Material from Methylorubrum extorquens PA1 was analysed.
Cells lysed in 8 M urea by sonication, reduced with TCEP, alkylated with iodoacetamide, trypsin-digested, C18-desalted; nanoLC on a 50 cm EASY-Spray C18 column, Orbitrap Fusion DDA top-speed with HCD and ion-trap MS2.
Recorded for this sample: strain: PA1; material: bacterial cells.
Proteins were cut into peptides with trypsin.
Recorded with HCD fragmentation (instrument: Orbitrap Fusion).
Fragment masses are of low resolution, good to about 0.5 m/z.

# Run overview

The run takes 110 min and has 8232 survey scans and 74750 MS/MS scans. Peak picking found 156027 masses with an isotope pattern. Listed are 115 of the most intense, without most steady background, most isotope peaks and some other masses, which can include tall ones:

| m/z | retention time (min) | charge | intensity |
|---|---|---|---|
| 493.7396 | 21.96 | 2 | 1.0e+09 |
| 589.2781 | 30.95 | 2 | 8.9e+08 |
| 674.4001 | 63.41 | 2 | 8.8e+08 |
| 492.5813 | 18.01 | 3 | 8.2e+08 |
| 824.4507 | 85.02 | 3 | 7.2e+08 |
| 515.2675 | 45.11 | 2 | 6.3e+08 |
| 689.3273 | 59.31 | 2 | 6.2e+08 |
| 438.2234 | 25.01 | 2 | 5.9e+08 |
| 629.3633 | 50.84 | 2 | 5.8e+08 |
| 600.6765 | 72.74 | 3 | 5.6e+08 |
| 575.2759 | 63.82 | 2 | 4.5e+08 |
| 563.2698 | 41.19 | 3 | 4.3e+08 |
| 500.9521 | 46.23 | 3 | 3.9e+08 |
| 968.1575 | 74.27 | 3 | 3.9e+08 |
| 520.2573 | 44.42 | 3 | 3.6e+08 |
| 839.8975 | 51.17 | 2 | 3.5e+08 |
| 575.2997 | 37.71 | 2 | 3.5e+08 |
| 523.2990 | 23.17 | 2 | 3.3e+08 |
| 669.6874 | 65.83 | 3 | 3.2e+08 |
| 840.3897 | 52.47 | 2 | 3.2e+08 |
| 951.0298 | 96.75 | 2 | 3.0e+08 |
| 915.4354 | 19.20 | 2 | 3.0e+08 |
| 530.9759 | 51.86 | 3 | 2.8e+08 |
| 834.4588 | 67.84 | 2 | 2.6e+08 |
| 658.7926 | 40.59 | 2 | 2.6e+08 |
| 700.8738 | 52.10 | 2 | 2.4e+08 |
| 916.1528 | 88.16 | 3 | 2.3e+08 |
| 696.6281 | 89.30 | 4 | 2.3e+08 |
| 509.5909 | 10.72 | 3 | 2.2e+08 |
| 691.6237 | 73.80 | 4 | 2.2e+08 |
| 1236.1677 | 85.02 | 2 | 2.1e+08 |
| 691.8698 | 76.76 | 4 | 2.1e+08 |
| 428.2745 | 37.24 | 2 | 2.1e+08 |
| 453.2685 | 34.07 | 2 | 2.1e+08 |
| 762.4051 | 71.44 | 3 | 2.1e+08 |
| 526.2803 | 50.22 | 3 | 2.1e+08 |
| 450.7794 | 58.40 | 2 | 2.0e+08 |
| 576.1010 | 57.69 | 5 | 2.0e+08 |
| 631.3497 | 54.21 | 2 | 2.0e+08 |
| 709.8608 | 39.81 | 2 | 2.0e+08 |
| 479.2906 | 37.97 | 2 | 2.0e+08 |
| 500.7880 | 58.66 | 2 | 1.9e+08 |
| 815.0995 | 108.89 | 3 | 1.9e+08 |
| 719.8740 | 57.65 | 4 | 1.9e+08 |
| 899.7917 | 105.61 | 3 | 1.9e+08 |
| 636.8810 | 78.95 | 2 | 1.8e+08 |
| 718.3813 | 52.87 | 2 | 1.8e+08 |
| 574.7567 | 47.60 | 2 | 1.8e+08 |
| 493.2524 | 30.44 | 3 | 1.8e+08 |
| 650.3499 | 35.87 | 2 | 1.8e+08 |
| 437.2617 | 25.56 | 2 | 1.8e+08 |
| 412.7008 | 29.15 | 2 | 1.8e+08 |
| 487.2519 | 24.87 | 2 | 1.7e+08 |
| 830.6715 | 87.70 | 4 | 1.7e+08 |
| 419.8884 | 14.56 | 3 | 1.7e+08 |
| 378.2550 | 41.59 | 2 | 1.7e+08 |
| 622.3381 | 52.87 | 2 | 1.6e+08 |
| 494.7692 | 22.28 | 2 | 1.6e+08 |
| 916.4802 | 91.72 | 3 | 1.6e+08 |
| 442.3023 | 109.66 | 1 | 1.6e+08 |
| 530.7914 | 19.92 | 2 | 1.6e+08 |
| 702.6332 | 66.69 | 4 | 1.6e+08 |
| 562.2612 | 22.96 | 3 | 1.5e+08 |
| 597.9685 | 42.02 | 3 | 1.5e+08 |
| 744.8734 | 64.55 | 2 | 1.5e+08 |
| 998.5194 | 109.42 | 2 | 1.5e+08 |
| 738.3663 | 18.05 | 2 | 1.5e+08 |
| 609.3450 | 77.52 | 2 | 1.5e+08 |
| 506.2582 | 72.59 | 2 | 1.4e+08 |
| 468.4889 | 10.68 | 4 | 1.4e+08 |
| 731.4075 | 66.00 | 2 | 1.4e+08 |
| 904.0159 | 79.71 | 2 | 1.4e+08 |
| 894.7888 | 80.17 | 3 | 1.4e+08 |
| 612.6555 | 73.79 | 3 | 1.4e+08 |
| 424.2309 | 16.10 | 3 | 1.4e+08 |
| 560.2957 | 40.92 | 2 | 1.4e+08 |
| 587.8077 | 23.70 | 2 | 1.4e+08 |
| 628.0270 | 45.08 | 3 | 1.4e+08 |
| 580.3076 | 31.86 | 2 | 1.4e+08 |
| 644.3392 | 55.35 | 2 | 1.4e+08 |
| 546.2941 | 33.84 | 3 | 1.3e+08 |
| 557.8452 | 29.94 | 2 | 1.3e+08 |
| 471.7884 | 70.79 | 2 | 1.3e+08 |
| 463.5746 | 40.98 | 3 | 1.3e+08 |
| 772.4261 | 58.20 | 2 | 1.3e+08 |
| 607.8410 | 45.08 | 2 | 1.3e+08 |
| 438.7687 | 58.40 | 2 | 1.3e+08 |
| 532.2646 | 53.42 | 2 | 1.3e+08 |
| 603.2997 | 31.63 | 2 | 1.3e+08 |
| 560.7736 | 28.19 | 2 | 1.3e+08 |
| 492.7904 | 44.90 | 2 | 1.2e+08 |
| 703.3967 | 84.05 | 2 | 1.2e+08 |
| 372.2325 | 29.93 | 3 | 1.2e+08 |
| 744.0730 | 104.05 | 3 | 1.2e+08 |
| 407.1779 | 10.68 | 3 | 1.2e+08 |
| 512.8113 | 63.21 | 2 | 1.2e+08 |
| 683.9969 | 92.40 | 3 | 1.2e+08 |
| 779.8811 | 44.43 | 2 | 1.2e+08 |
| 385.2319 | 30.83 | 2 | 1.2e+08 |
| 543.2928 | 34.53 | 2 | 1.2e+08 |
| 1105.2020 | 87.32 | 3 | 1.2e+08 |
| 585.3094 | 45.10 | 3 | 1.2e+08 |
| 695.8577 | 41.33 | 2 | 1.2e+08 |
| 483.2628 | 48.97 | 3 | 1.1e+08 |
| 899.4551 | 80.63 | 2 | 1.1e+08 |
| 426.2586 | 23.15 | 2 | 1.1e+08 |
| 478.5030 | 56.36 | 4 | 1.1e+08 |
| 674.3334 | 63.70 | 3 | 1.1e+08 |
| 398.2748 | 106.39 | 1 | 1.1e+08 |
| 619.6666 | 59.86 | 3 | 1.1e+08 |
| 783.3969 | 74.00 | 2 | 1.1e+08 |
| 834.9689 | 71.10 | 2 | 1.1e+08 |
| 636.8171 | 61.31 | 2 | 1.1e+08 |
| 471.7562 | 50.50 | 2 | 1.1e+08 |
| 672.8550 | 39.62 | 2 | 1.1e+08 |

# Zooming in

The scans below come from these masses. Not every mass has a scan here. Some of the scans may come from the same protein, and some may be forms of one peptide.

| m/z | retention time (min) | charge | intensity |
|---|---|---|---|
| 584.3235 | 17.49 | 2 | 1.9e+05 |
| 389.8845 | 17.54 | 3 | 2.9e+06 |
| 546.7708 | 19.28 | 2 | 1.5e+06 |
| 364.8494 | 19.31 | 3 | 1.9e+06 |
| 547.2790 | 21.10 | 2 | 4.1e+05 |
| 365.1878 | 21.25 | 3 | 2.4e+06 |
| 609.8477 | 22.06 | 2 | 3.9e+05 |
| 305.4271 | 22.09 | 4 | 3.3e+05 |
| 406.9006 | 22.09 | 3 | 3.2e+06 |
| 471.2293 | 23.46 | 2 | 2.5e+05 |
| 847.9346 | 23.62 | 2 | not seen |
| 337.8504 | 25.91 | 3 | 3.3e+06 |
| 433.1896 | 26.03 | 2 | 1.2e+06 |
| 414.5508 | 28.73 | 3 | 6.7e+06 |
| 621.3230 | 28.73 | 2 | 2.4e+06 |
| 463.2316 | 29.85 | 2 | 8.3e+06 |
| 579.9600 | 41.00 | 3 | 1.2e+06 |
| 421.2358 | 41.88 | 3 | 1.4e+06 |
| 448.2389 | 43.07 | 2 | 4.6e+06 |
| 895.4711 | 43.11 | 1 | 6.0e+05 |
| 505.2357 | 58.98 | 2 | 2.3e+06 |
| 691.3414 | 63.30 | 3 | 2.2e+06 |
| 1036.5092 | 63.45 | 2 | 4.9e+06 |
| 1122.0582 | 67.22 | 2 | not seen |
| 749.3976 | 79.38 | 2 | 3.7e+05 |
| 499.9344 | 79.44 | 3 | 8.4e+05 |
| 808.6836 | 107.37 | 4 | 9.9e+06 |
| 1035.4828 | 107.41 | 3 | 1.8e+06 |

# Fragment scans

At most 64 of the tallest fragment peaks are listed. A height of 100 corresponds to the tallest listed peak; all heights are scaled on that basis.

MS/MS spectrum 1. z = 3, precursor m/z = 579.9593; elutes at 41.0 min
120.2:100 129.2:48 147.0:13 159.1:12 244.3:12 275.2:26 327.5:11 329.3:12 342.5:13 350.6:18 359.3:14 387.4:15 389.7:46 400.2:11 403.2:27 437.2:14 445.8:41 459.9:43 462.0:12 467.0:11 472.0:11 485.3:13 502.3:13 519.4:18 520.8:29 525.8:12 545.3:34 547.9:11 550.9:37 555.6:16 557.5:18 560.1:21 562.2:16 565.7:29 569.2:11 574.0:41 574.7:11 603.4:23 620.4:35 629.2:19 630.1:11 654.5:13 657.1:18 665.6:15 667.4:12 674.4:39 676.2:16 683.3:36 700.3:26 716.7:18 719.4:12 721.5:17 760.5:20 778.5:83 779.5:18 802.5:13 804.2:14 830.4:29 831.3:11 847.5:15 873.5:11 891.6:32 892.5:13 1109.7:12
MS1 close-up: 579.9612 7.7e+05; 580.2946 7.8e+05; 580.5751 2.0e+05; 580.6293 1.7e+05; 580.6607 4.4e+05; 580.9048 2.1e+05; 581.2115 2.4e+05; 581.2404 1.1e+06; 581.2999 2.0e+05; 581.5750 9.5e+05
Proposed sequence: K(+43.01)EEAQAFLGTTEDKK
ID confidence: 20%
Alternative assignments: (+43.01)-KEEAQAFLGTTEDKK (confidence 10%)
Assignments, assuming the first: 120.2 is immonium F, 129.2 is y_1-H2O, 147.0 is y_1, 275.2 is y_2, 389.7 is y_7^2, 437.2 is y_12^3 or y_8-H2O^2, 472.0 is b_8-H2O^2, 502.3 is y_4-NH3, 519.4 is y_4, 550.9 is b_10-H2O^2, 555.6 is y_10^2, 560.1 is b_10^2, 574.0 is p-H2O^3, 603.4 is y_5-NH3, 620.4 is y_5, 629.2 is b_5, 683.3 is b_6-NH3, 700.3 is b_6, 719.4 is y_13^2, 721.5 is y_6, 778.5 is y_7, 779.5 is y_7 13C, 847.5 is b_7, 891.6 is y_8, 892.5 is y_8 13C, 1109.7 is y_10

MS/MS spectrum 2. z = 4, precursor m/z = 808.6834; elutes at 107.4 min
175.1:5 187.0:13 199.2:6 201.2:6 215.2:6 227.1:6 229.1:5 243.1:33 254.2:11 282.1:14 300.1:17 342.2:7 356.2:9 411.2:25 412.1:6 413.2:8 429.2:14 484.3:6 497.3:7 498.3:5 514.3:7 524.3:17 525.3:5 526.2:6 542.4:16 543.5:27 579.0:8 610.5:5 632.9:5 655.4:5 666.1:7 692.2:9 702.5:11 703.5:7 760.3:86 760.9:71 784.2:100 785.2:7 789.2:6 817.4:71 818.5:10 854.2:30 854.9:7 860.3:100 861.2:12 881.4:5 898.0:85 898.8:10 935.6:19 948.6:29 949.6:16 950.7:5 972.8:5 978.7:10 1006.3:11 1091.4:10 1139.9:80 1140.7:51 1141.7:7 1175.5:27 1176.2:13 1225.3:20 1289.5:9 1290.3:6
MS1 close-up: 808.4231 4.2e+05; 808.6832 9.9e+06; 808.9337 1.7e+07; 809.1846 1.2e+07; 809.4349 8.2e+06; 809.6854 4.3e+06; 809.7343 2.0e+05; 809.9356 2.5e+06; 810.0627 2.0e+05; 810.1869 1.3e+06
Proposed sequence: EGLELIEVAPGIDIERDILAHMDFAPIVR
ID confidence: 99%
Assignments: 175.1 is y_1, 187.0 is b_2, 243.1 is y_4^2, 282.1 is b_3-H2O, 300.1 is b_3, 411.2 is b_4-H2O, 412.1 is b_4-H2O 13C, 429.2 is b_4, 484.3 is y_4, 514.3 is a_5, 524.3 is b_5-H2O, 525.3 is b_5-H2O 13C, 542.4 is b_5, 543.5 is y_9^2, 579.0 is y_10^2, 632.9 is y_16^3, 655.4 is b_6, 692.2 is y_12^2, 702.5 is y_6, 760.3 is y_20^3, 784.2 is b_7 or y_21^3, 817.4 is y_7, 818.5 is y_7 13C, 860.3 is y_23^3, 898.0 is y_24^3, 948.6 is y_16^2 or y_8, 1006.3 is y_17^2, 1091.4 is y_19^2, 1139.9 is y_20^2, 1175.5 is y_21^2, 1289.5 is y_23^2

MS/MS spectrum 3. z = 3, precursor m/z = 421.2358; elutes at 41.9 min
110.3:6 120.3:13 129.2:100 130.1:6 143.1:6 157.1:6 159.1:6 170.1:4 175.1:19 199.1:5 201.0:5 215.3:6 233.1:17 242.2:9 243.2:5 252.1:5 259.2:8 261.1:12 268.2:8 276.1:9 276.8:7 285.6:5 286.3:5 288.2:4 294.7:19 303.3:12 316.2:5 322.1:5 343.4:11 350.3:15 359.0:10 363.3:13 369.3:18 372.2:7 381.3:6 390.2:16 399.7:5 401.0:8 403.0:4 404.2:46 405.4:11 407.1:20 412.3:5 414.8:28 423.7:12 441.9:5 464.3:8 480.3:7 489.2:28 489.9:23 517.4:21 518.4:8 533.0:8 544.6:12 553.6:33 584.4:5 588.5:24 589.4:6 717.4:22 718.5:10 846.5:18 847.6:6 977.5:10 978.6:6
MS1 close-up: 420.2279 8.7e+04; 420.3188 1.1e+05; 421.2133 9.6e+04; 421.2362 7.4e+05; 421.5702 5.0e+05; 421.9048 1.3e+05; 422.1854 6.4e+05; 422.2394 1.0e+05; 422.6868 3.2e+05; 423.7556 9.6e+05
Proposed sequence: (+43.01)-LKMEEALTKR
ID confidence: 80%
Alternative assignments: LK(+43.01)MEEALTKR (confidence 5%)
Assignments, assuming the first: 129.2 is a_1, 175.1 is y_1, 259.2 is y_4^2, 268.2 is b_2-NH3, 294.7 is y_5^2, 303.3 is y_2, 350.3 is y_6-H2O^2, 359.0 is y_6^2, 363.3 is b_9^3 or y_9-H2O^3, 369.3 is y_9^3, 404.2 is y_3, 405.4 is y_3 13C, 414.8 is y_7-H2O^2, 423.7 is y_7^2, 489.2 is y_8^2, 517.4 is y_4, 518.4 is y_4 13C, 544.6 is b_9^2 or y_9-H2O^2, 553.6 is y_9^2, 588.5 is y_5, 589.4 is y_5 13C, 717.4 is y_6, 718.5 is y_6 13C, 846.5 is y_7, 847.6 is y_7 13C, 977.5 is y_8, 978.6 is y_8 13C

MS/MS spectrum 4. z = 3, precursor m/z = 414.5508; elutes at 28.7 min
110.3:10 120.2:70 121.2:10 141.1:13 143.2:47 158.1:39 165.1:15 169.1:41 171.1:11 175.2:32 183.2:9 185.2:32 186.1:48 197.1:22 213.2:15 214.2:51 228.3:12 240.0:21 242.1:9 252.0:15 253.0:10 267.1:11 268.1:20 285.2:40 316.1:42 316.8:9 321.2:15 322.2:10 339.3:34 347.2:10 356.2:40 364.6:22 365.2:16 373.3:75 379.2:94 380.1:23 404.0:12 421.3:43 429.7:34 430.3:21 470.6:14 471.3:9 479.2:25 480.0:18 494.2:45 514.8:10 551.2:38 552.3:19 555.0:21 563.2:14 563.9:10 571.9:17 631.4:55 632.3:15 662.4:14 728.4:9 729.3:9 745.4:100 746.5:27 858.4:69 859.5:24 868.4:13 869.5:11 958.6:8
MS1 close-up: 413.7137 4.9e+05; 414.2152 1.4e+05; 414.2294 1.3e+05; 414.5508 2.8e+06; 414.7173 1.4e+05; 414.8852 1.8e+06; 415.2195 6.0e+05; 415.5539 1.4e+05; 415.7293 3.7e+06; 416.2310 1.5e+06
Proposed sequence: VNAVINHDGFR
ID confidence: 99%
Assignments: 120.2 is immonium F, 175.2 is y_1, 186.1 is a_2, 197.1 is b_2-NH3, 214.2 is b_2, 285.2 is b_3, 316.1 is y_5^2, 373.3 is y_6^2, 379.2 is y_3, 380.1 is y_3 13C, 429.7 is y_7^2, 479.2 is y_8^2, 494.2 is y_4, 514.8 is y_9^2, 571.9 is y_10^2, 631.4 is y_5, 632.3 is y_5 13C, 745.4 is y_6, 746.5 is y_6 13C, 858.4 is y_7, 859.5 is y_7 13C

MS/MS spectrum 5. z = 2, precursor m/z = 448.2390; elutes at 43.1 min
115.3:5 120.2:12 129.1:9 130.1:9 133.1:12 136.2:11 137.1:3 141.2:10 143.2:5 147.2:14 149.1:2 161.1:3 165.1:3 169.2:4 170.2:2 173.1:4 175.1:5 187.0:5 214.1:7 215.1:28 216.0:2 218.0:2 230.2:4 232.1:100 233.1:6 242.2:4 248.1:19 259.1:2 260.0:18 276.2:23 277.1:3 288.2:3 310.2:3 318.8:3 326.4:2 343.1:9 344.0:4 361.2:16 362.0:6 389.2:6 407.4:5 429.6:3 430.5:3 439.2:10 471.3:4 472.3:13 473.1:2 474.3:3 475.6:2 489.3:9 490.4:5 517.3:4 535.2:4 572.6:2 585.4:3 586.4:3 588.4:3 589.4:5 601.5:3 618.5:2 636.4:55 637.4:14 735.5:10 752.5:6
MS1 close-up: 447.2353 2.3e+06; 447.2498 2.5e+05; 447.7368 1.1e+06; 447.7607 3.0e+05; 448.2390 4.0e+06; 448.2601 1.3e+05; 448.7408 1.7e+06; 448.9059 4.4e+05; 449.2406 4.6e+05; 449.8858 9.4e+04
Proposed sequence: C(+57.02)VFQLTK
ID confidence: 99%
Assignments: 120.2 is immonium F, 129.1 is y_1-H2O, 133.1 is a_1, 147.2 is y_1, 230.2 is y_2-H2O, 232.1 is a_2, 242.2 is b_2-H2O, 248.1 is y_2, 260.0 is b_2, 343.1 is y_3-H2O, 361.2 is y_3, 389.2 is b_3-H2O, 439.2 is p-H2O^2, 471.3 is y_4-H2O, 472.3 is y_4-NH3, 489.3 is y_4, 517.3 is b_4-H2O, 535.2 is b_4, 636.4 is y_5, 637.4 is y_5 13C, 735.5 is y_6

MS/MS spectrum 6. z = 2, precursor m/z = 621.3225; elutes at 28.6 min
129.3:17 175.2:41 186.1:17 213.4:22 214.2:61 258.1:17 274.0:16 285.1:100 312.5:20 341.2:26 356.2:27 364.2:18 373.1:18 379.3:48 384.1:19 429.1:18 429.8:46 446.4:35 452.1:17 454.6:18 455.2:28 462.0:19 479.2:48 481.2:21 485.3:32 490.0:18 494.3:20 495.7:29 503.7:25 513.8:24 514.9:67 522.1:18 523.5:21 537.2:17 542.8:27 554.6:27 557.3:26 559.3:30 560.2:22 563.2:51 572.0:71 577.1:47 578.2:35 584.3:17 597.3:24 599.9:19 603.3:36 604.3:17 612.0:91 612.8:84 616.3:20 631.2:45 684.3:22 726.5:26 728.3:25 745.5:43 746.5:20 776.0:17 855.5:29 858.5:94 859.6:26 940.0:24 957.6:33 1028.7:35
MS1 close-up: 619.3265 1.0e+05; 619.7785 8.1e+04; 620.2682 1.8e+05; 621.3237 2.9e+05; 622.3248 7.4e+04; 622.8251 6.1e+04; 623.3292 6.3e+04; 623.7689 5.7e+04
The same neutral mass as scan 4, in a different charge state and at about the same time. Shared peaks include that scan's y_3, y_4, y_5, y_6, y_7, y_7^2, y_9^2 and y_10^2.
Proposed sequence: VNAVINHDGFR
ID confidence: 99%
Assignments: 175.2 is y_1, 214.2 is b_2, 285.1 is b_3, 356.2 is a_4, 379.3 is y_3, 429.8 is y_7^2, 494.3 is y_4, 514.9 is y_9^2, 572.0 is y_10^2, 631.2 is y_5, 728.3 is y_6-NH3, 745.5 is y_6, 746.5 is y_6 13C, 858.5 is y_7, 859.6 is y_7 13C, 957.6 is y_8, 1028.7 is y_9

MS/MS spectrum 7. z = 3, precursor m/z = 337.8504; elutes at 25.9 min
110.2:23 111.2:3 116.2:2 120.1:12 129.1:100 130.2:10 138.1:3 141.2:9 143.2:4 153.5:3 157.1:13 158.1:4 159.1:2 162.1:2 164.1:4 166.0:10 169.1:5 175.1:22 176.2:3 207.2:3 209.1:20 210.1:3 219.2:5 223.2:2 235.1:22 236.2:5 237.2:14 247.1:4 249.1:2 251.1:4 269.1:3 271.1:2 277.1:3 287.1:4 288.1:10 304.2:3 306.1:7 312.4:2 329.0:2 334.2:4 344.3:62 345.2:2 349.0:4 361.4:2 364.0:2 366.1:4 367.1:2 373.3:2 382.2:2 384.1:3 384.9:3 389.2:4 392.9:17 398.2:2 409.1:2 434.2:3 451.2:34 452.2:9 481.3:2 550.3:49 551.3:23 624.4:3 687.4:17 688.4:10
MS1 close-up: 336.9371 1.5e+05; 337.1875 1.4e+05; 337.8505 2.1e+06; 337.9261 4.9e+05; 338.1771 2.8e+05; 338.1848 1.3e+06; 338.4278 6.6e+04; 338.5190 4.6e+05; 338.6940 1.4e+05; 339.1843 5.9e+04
Proposed sequence: GVAPHVFER
ID confidence: 99%
Assignments: 120.1 is immonium F, 129.1 is a_2, 157.1 is b_2, 175.1 is y_1, 287.1 is y_2-NH3, 304.2 is y_2, 344.3 is y_5^2, 392.9 is y_6^2, 451.2 is y_3, 452.2 is y_3 13C, 550.3 is y_4, 551.3 is y_4 13C, 687.4 is y_5

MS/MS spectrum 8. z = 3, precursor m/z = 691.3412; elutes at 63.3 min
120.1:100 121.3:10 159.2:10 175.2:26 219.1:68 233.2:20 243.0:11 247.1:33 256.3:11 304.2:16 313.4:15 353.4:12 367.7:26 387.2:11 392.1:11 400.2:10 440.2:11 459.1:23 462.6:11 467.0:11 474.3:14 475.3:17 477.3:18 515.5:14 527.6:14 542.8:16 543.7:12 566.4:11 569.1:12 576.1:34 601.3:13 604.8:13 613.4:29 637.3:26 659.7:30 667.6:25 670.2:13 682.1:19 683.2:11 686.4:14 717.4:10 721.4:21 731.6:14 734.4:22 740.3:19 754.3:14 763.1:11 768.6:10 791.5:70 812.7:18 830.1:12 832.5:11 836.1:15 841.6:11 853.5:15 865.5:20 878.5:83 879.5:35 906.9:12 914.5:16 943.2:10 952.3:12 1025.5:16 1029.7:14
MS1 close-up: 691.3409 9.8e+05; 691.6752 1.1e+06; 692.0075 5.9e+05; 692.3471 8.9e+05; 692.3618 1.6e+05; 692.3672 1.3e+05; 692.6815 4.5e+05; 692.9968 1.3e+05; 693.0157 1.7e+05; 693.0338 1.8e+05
Proposed sequence: FVTEVQQNTFSGPYAVER
ID confidence: 99%
Assignments: 120.1 is immonium F, 175.2 is y_1, 219.1 is a_2, 247.1 is b_2, 304.2 is y_2, 367.7 is y_6^2, 474.3 is y_4, 477.3 is b_4, 637.3 is y_5, 686.4 is b_6-H2O, 717.4 is y_6-NH3, 734.4 is y_6, 791.5 is y_7, 832.5 is b_7, 878.5 is y_8, 879.5 is y_8 13C, 1025.5 is y_9

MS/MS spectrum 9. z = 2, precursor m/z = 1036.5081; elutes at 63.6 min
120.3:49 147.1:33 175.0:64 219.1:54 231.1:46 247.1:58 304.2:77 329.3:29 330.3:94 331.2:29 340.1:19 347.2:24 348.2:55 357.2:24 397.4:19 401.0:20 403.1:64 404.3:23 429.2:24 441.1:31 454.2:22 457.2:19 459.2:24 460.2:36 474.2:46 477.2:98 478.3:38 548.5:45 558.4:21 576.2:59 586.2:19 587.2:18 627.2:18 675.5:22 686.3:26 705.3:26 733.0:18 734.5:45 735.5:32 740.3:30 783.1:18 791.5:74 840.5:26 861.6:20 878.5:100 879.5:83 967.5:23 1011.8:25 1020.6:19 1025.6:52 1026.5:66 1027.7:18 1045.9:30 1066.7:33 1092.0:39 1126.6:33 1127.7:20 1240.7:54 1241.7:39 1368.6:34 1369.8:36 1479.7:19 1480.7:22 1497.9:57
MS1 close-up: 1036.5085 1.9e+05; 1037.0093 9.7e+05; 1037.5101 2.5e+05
Same neutral mass as scan 8, at another charge and at about the same time. Recurring here: scan 8's b_4, y_1, y_2, y_4, y_6, y_7, y_8 and y_9.
Proposed sequence: FVTEVQQNTFSGPYAVER
ID confidence: 99%
Assignments: 175.0 is y_1, 219.1 is a_2, 247.1 is b_2, 304.2 is y_2, 330.3 is b_3-H2O, 348.2 is b_3, 403.1 is y_3, 404.3 is y_3 13C, 457.2 is y_4-NH3, 459.2 is b_4-H2O, 474.2 is y_4, 477.2 is b_4, 478.3 is b_4 13C, 558.4 is b_5-H2O, 576.2 is b_5, 686.3 is b_6-H2O, 734.5 is y_6, 791.5 is y_7, 878.5 is y_8, 1025.6 is y_9, 1126.6 is y_10, 1127.7 is y_10 13C, 1240.7 is y_11, 1241.7 is y_11 13C, 1368.6 is y_12, 1479.7 is y_13-NH3, 1480.7 is y_13-NH3 13C

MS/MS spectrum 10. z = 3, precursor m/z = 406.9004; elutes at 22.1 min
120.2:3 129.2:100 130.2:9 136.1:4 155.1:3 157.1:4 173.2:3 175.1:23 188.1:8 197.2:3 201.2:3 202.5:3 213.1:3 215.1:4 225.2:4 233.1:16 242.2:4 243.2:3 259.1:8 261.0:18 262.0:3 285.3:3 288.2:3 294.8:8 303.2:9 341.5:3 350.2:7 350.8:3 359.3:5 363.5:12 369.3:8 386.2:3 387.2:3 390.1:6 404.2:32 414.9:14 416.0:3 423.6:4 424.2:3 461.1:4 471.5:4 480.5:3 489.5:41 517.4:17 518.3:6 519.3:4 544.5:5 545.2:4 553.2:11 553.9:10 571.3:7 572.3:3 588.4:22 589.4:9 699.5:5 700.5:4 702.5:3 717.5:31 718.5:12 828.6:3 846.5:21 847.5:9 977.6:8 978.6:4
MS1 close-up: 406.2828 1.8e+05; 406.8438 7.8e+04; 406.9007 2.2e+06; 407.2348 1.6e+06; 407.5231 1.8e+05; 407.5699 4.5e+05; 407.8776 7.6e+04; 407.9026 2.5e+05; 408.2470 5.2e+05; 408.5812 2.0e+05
Proposed sequence: LKMEEALTKR
ID confidence: 99%
Assignments: 175.1 is y_1, 225.2 is b_2-NH3, 242.2 is b_2, 259.1 is y_4^2, 294.8 is y_5^2, 303.2 is y_2, 359.3 is y_6^2, 386.2 is y_3-H2O, 387.2 is y_3-NH3, 404.2 is y_3, 414.9 is y_7-H2O^2, 489.5 is y_8^2, 517.4 is y_4, 518.3 is y_4 13C, 553.2 is y_9^2, 588.4 is y_5, 589.4 is y_5 13C, 702.5 is b_6, 717.5 is y_6, 718.5 is y_6 13C, 846.5 is y_7, 847.5 is y_7 13C, 977.6 is y_8, 978.6 is y_8 13C

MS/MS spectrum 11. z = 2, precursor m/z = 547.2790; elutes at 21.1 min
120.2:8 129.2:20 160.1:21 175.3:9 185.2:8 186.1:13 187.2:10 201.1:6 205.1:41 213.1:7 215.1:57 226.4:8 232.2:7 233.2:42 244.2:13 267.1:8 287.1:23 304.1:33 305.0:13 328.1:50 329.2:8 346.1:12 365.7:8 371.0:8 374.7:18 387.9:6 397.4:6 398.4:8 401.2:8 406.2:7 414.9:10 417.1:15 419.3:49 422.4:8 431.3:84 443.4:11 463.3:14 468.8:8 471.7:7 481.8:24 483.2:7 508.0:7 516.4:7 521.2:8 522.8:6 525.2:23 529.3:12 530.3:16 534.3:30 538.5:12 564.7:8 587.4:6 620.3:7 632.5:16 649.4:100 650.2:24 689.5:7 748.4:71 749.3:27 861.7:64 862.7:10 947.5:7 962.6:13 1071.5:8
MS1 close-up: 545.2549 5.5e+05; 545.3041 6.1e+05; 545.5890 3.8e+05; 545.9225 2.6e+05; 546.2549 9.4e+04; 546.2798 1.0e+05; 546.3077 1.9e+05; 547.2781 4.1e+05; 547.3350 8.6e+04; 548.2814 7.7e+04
Proposed sequence: MTIVDAC(+57.02)RK
ID confidence: 99%
Assignments: 129.2 is y_1-H2O, 205.1 is a_2, 215.1 is b_2-H2O, 233.2 is b_2, 346.1 is b_3, 365.7 is y_6-H2O^2, 374.7 is y_6^2, 422.4 is y_7-H2O^2, 431.3 is y_7^2, 463.3 is y_3, 481.8 is y_8^2, 516.4 is y_4-H2O, 534.3 is y_4, 538.5 is p-H2O^2, 649.4 is y_5, 748.4 is y_6, 749.3 is y_6 13C, 861.7 is y_7, 862.7 is y_7 13C, 947.5 is b_8, 962.6 is y_8

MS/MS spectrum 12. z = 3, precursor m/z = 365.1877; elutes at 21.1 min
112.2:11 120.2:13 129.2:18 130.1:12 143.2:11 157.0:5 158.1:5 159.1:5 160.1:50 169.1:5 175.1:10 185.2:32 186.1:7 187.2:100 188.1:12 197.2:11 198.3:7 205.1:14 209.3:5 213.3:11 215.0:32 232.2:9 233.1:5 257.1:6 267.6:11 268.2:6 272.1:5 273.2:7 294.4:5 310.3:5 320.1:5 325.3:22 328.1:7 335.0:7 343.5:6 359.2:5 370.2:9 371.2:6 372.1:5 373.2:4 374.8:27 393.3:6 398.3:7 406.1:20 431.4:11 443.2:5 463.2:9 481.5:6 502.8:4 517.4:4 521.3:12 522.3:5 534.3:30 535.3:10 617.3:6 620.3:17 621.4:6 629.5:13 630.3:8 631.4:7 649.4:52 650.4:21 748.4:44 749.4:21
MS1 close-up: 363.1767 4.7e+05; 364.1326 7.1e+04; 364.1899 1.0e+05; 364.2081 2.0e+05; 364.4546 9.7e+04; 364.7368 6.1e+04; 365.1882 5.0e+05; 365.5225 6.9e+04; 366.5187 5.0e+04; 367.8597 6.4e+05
The same neutral mass as scan 11, in a different charge state and at about the same time. Shared peaks include scan 11's y_3, y_4, y_5, y_6, y_6^2 and y_7^2.
Proposed sequence: MTIVDAC(+57.02)RK
ID confidence: 99%
Assignments: 129.2 is y_1-H2O, 205.1 is a_2, 215.0 is b_2-H2O, 232.2 is y_3^2, 267.6 is y_4^2, 325.3 is y_5^2, 328.1 is b_3-H2O, 374.8 is y_6^2, 431.4 is y_7^2, 463.2 is y_3, 534.3 is y_4, 535.3 is y_4 13C, 649.4 is y_5, 650.4 is y_5 13C, 748.4 is y_6, 749.4 is y_6 13C

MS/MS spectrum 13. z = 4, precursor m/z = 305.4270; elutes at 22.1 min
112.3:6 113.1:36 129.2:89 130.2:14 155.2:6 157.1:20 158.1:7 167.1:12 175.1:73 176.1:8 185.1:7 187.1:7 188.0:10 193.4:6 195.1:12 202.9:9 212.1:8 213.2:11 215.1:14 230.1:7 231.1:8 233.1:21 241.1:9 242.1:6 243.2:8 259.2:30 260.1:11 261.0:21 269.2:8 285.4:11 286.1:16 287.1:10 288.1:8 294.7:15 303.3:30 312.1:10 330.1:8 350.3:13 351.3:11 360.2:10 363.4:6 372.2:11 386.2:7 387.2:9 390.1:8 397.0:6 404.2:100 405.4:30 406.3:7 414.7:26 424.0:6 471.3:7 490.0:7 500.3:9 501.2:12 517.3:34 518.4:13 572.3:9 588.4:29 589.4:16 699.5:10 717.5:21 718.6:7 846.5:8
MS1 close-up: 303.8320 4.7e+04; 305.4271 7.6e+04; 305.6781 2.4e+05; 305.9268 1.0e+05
Same neutral mass as scan 10, at another charge and at about the same time. The peaks in common include that scan's y_2, y_3, y_4, y_4^2, y_5, y_5^2, y_6 and y_7.
Proposed sequence: LKMEEALTKR
ID confidence: 99%
Assignments: 157.1 is y_1-H2O, 175.1 is y_1, 187.1 is b_3^2, 202.9 is y_3^2, 259.2 is y_4^2, 294.7 is y_5^2, 303.3 is y_2, 386.2 is y_3-H2O, 387.2 is y_3-NH3, 404.2 is y_3, 405.4 is y_3 13C, 424.0 is y_7^2, 500.3 is y_4-NH3, 517.3 is y_4, 518.4 is y_4 13C, 588.4 is y_5, 717.5 is y_6, 718.6 is y_6 13C, 846.5 is y_7

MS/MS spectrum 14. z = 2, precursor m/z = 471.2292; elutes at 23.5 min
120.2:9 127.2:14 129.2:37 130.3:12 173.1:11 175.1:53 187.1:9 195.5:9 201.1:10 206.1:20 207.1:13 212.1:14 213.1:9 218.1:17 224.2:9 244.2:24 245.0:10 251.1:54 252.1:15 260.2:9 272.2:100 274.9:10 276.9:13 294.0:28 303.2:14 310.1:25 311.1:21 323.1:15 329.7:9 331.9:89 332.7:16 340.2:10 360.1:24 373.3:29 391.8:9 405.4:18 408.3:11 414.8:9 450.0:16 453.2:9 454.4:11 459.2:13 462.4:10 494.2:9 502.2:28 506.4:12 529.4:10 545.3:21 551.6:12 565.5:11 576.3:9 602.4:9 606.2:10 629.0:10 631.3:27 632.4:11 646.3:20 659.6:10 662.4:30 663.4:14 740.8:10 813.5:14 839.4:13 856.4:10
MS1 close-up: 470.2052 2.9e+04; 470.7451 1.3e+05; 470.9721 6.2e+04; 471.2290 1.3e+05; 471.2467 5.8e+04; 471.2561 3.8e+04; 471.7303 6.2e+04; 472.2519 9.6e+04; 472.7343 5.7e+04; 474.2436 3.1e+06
Proposed sequence: NPVPM(+15.99)DPR
ID confidence: 95%
Assignments: 175.1 is y_1, 212.1 is b_2, 272.2 is y_2, 408.3 is b_4, 462.4 is p-H2O^2, 631.3 is y_5, 632.4 is y_5 13C

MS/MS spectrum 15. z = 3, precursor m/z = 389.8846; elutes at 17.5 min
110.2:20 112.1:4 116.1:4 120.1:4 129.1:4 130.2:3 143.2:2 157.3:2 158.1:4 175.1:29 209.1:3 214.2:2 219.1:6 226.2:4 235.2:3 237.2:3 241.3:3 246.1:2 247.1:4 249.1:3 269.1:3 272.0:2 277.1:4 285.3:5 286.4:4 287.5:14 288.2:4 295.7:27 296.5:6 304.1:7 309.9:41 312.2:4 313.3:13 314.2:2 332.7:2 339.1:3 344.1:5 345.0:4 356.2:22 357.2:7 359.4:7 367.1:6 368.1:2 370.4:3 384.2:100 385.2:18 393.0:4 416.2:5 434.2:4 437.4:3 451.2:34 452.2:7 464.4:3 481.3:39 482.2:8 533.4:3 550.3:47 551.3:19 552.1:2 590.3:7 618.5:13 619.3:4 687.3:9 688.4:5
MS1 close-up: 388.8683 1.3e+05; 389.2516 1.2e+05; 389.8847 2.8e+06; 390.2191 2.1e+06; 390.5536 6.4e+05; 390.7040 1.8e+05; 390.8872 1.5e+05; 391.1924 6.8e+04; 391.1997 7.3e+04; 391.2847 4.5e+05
Relative to scan 7, this peptide measures about 156.10 Da heavier. The peaks in common include scan 7's y_1, y_2, y_3, y_4 and y_5.
Proposed sequence: RGVAPHVFER
ID confidence: 99%
Assignments: 110.2 is immonium H, 120.1 is immonium F, 129.1 is a_1, 158.1 is y_1-NH3, 175.1 is y_1, 214.2 is b_2, 304.1 is y_2, 309.9 is b_6^2, 356.2 is a_4, 451.2 is y_3, 452.2 is y_3 13C, 481.3 is b_5, 482.2 is b_5 13C, 550.3 is y_4, 551.3 is y_4 13C, 618.5 is b_6, 619.3 is b_6 13C, 687.3 is y_5

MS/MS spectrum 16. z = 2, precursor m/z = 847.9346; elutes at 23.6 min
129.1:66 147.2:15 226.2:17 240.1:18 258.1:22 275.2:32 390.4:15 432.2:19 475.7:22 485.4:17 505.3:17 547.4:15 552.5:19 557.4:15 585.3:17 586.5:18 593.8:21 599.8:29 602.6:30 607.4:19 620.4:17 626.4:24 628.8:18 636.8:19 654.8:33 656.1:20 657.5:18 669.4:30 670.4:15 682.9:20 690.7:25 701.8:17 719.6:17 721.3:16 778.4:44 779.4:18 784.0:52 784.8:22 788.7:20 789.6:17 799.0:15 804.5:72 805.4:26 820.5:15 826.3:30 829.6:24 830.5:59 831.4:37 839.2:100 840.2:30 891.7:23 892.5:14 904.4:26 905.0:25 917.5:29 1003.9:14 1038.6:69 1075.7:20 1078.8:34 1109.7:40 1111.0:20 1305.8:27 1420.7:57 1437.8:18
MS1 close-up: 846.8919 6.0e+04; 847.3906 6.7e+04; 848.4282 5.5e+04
Proposed sequence: KEEAQAFLGTTEDKK
ID confidence: 99%
Assignments: 129.1 is y_1-H2O, 147.2 is y_1, 240.1 is b_2-H2O, 258.1 is b_2, 275.2 is y_2, 390.4 is y_3, 620.4 is y_5, 654.8 is y_12^2, 657.5 is b_6, 719.6 is y_13^2, 721.3 is y_6, 778.4 is y_7, 779.4 is y_7 13C, 784.0 is y_14^2, 804.5 is b_7, 805.4 is b_7 13C, 839.2 is p-H2O^2, 917.5 is b_8, 1038.6 is y_9, 1109.7 is y_10, 1305.8 is b_12, 1420.7 is b_13, 1437.8 is y_13

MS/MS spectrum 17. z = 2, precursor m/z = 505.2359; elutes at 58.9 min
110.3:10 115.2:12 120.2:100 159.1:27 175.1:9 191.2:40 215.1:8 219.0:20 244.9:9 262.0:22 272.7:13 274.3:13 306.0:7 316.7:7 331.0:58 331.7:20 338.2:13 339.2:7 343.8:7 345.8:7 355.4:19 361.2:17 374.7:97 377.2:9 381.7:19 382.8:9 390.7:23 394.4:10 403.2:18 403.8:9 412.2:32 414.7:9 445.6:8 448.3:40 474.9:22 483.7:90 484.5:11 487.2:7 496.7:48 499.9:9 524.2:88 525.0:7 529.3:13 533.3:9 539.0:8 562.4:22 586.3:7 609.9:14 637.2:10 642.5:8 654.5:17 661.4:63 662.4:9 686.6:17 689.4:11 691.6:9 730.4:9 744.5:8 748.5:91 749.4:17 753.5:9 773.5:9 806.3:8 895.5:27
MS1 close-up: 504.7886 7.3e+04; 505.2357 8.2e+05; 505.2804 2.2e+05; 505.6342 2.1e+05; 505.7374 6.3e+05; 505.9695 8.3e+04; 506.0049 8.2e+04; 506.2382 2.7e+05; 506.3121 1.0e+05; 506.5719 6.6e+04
Proposed sequence: not identified

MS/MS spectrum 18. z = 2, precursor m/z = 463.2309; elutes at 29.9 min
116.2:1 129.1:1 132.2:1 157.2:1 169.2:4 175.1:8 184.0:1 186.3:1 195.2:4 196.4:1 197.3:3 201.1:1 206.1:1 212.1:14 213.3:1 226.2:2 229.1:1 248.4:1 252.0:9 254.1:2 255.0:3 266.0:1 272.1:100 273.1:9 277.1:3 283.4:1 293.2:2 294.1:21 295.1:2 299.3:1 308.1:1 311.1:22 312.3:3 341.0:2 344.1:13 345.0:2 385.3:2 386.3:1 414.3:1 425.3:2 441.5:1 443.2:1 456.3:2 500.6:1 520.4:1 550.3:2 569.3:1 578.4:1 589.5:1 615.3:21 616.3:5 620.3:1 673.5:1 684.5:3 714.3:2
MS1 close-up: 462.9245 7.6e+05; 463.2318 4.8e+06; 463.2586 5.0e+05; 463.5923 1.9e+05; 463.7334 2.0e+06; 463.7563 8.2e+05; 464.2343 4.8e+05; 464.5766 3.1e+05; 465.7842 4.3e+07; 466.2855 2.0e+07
Against scan 14, this peptide measures about 16.00 Da lighter. Shared peaks include scan 14's b_2, y_1 and y_2. Shifted by that mass: that scan's y_5 to 615.3.
Proposed sequence: NPVPMDPR
ID confidence: 98%
Assignments: 175.1 is y_1, 195.2 is b_2-NH3, 212.1 is b_2, 254.1 is y_2-H2O, 255.0 is y_2-NH3, 272.1 is y_2, 293.2 is b_3-H2O, 294.1 is b_3-NH3, 311.1 is b_3, 615.3 is y_5, 616.3 is y_5 13C

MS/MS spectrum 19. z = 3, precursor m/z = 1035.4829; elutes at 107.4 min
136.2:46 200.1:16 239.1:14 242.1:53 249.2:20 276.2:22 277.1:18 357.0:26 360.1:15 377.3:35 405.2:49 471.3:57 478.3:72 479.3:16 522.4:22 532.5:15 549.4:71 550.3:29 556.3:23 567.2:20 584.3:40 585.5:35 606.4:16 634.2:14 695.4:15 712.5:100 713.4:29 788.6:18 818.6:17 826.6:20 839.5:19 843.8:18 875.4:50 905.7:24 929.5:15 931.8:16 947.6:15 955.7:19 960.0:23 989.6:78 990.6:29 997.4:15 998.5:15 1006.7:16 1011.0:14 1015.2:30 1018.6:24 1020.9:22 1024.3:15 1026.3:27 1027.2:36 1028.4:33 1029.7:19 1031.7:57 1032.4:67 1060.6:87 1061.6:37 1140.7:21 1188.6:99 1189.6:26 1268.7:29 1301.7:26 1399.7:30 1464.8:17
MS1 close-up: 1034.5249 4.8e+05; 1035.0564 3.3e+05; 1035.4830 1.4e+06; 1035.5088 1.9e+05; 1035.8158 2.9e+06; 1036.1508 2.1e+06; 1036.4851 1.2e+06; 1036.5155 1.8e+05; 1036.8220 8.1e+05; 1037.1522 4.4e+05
Proposed sequence: LNENLYDDYAGMIQYLQANYYATTTR
ID confidence: 99%
Assignments: 136.2 is immonium Y, 200.1 is a_2, 276.2 is y_2, 357.0 is y_6^2, 377.3 is y_3, 471.3 is b_4, 478.3 is y_4, 479.3 is y_4 13C, 549.4 is y_5, 550.3 is y_5 13C, 556.3 is a_5, 567.2 is b_5-NH3, 584.3 is b_5, 606.4 is b_10^2, 695.4 is y_6-NH3, 712.5 is y_6, 713.4 is y_6 13C, 875.4 is y_7, 947.6 is y_16^2, 989.6 is y_8, 990.6 is y_8 13C, 1029.7 is p-H2O^3, 1060.6 is y_9, 1061.6 is y_9 13C, 1188.6 is y_10, 1189.6 is y_10 13C, 1268.7 is b_11, 1301.7 is y_11, 1399.7 is b_12, 1464.8 is y_12

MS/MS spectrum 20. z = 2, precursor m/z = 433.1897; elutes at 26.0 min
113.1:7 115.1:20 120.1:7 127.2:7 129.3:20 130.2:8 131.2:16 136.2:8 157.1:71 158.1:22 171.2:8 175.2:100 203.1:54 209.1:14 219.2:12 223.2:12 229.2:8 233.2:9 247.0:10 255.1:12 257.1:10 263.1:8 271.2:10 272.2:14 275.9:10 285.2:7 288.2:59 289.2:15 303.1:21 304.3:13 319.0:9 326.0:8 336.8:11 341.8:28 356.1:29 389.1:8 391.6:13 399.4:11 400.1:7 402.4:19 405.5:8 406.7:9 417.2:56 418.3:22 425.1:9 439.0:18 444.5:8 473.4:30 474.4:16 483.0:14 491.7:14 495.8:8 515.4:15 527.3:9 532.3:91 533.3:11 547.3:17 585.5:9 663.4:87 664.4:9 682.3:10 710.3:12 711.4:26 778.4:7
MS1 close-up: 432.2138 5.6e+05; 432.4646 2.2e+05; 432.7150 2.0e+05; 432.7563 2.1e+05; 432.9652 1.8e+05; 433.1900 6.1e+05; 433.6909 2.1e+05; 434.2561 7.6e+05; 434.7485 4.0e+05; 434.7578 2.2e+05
Proposed sequence: SDMDELR
ID confidence: 99%
Assignments: 157.1 is y_1-H2O, 175.2 is y_1, 203.1 is b_2, 271.2 is y_2-NH3, 288.2 is y_2, 400.1 is y_3-NH3, 417.2 is y_3, 418.3 is y_3 13C, 532.3 is y_4, 533.3 is y_4 13C, 663.4 is y_5, 664.4 is y_5 13C, 778.4 is y_6

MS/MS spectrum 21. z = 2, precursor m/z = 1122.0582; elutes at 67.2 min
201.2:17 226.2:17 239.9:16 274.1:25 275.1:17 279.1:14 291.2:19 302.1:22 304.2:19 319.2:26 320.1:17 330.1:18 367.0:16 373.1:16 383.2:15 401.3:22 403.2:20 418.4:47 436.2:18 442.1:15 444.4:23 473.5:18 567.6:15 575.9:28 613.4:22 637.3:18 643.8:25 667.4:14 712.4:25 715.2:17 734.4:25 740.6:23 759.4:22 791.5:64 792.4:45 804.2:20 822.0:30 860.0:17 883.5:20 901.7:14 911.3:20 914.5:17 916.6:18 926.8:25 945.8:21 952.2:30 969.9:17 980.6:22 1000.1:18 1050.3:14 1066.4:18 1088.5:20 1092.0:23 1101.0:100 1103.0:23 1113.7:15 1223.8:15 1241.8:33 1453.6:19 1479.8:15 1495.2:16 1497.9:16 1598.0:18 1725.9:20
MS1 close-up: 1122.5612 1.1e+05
Proposed sequence: unidentified

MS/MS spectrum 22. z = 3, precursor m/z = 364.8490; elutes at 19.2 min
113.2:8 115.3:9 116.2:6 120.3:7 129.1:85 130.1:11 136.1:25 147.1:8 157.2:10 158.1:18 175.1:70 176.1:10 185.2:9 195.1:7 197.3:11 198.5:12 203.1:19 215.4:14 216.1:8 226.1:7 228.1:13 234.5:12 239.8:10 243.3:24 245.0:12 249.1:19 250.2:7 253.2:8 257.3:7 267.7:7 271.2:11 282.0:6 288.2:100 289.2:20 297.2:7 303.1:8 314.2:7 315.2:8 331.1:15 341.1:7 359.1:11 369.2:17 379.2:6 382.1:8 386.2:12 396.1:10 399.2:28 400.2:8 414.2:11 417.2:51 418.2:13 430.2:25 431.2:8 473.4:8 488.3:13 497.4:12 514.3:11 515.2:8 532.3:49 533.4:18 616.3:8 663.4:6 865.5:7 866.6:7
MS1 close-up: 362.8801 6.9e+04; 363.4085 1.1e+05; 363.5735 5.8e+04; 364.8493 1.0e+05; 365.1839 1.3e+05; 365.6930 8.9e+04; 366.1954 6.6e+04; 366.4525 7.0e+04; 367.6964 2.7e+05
Relative to scan 20, this peptide measures about 227.16 Da heavier. The peaks in common include scan 20's y_1, y_2, y_3, y_4 and y_5. Shifted by that mass: that scan's b_2 to 430.2 (b_4 here).
Proposed sequence: VKSDMDELR
ID confidence: 99%
Assignments: 158.1 is y_1-NH3 or b_3^2, 175.1 is y_1, 228.1 is b_2, 271.2 is y_2-NH3, 288.2 is y_2, 297.2 is b_3-H2O, 315.2 is b_3, 359.1 is p-H2O^3, 399.2 is y_3-H2O, 417.2 is y_3, 418.2 is y_3 13C, 430.2 is b_4, 431.2 is b_4 13C, 488.3 is y_8-H2O^2, 497.4 is y_8^2, 514.3 is y_4-H2O, 532.3 is y_4, 533.4 is y_4 13C, 663.4 is y_5, 865.5 is y_7

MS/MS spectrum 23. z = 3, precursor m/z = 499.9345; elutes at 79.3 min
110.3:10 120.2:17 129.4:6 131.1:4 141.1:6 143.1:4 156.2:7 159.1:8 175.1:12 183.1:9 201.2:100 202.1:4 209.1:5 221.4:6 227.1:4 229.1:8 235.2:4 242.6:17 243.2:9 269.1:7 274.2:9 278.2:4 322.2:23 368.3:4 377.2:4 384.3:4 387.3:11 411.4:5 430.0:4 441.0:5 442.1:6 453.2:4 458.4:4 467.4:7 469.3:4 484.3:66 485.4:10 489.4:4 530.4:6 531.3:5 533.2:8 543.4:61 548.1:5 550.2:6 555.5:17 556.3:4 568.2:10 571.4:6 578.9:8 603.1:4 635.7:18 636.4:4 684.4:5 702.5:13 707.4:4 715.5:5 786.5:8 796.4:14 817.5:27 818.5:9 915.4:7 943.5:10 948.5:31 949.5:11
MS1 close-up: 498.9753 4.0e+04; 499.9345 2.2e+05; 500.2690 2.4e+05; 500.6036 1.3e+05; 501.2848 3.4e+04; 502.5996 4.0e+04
Relative to scan 2, the neutral mass is about 1733.92 Da lighter. Shared peaks include that scan's y_1, y_4, y_6, y_7, y_9^2 and y_10^2.
Proposed sequence: DILAHMDFAPIVR
ID confidence: 99%
Assignments: 110.3 is immonium H, 120.2 is immonium F, 175.1 is y_1, 201.2 is a_2, 229.1 is b_2, 274.2 is y_2, 278.2 is y_5^2, 387.3 is y_3, 484.3 is y_4, 485.4 is y_4 13C, 543.4 is y_9^2, 550.2 is b_5, 555.5 is y_5, 578.9 is y_10^2, 635.7 is y_11^2, 702.5 is y_6, 796.4 is b_7, 817.5 is y_7, 818.5 is y_7 13C, 943.5 is b_8, 948.5 is y_8, 949.5 is y_8 13C

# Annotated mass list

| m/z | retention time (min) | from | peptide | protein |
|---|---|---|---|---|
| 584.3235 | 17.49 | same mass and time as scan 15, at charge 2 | RGVAPHVFER | Acyl CoA:acetate/3-ketoacid CoA transferase (A0A1P8QV87) |
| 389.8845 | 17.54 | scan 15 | RGVAPHVFER | Acyl CoA:acetate/3-ketoacid CoA transferase (A0A1P8QV87) |
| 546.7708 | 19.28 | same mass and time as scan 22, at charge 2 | VKSDMDELR | Acyl CoA:acetate/3-ketoacid CoA transferase (A0A1P8QV87) |
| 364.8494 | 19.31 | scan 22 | VKSDMDELR | Acyl CoA:acetate/3-ketoacid CoA transferase (A0A1P8QV87) |
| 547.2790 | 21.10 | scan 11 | MTIVDAC(+57.02)RK | Acyl CoA:acetate/3-ketoacid CoA transferase (A0A1P8QV87) |
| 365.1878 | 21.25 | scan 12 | MTIVDAC(+57.02)RK | Acyl CoA:acetate/3-ketoacid CoA transferase (A0A1P8QV87) |
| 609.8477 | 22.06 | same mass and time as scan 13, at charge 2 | LKMEEALTKR | Acyl CoA:acetate/3-ketoacid CoA transferase (A0A1P8QV87) |
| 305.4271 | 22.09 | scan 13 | LKMEEALTKR | Acyl CoA:acetate/3-ketoacid CoA transferase (A0A1P8QV87) |
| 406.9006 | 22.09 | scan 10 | LKMEEALTKR | Acyl CoA:acetate/3-ketoacid CoA transferase (A0A1P8QV87) |
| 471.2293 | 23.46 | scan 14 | NPVPM(+15.99)DPR | Acyl CoA:acetate/3-ketoacid CoA transferase (A0A1P8QV87) |
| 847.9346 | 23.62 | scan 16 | KEEAQAFLGTTEDKK | Acyl CoA:acetate/3-ketoacid CoA transferase (A0A1P8QV87) |
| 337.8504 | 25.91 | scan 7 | GVAPHVFER | Acyl CoA:acetate/3-ketoacid CoA transferase (A0A1P8QV87) |
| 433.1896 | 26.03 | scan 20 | SDMDELR | Acyl CoA:acetate/3-ketoacid CoA transferase (A0A1P8QV87) |
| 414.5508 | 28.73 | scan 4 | VNAVINHDGFR | Acyl CoA:acetate/3-ketoacid CoA transferase (A0A1P8QV87) |
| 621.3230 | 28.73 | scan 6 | VNAVINHDGFR | Acyl CoA:acetate/3-ketoacid CoA transferase (A0A1P8QV87) |
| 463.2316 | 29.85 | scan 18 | NPVPMDPR | Acyl CoA:acetate/3-ketoacid CoA transferase (A0A1P8QV87) |
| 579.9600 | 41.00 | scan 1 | K(+43.01)EEAQAFLGTTEDKK (only a guess) | Acyl CoA:acetate/3-ketoacid CoA transferase (A0A1P8QV87), if the peptide is right |
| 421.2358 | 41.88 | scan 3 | (+43.01)-LKMEEALTKR (site uncertain) | Acyl CoA:acetate/3-ketoacid CoA transferase (A0A1P8QV87) |
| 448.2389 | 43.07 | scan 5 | C(+57.02)VFQLTK | Acyl CoA:acetate/3-ketoacid CoA transferase (A0A1P8QV87) |
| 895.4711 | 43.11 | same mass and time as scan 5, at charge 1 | C(+57.02)VFQLTK | Acyl CoA:acetate/3-ketoacid CoA transferase (A0A1P8QV87) |
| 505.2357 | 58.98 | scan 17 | not assigned | - |
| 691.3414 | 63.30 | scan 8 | FVTEVQQNTFSGPYAVER | Acyl CoA:acetate/3-ketoacid CoA transferase (A0A1P8QV87) |
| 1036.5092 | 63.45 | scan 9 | FVTEVQQNTFSGPYAVER | Acyl CoA:acetate/3-ketoacid CoA transferase (A0A1P8QV87) |
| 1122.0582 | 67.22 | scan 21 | not assigned | - |
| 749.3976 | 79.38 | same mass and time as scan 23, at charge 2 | DILAHMDFAPIVR | Acyl CoA:acetate/3-ketoacid CoA transferase (A0A1P8QV87) |
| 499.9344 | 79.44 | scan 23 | DILAHMDFAPIVR | Acyl CoA:acetate/3-ketoacid CoA transferase (A0A1P8QV87) |
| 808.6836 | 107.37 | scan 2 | EGLELIEVAPGIDIERDILAHMDFAPIVR | Acyl CoA:acetate/3-ketoacid CoA transferase (A0A1P8QV87) |
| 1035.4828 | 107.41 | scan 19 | LNENLYDDYAGMIQYLQANYYATTTR | Acyl CoA:acetate/3-ketoacid CoA transferase (A0A1P8QV87) |

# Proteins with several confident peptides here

- Scans 2, 3, 4, 5, 6, 7, 8, 9, 10, 11, 12, 13, 14, 15, 16, 18, 19, 20, 22 and 23: 14 peptides of Acyl CoA:acetate/3-ketoacid CoA transferase (KEC54_11815, A0A1P8QV87, Methylorubrum extorquens). These scans cover residues 434-451, 462-505, 547-564, 569-605 and 614-647 of its 660 residues. Scan 1 may belong here too.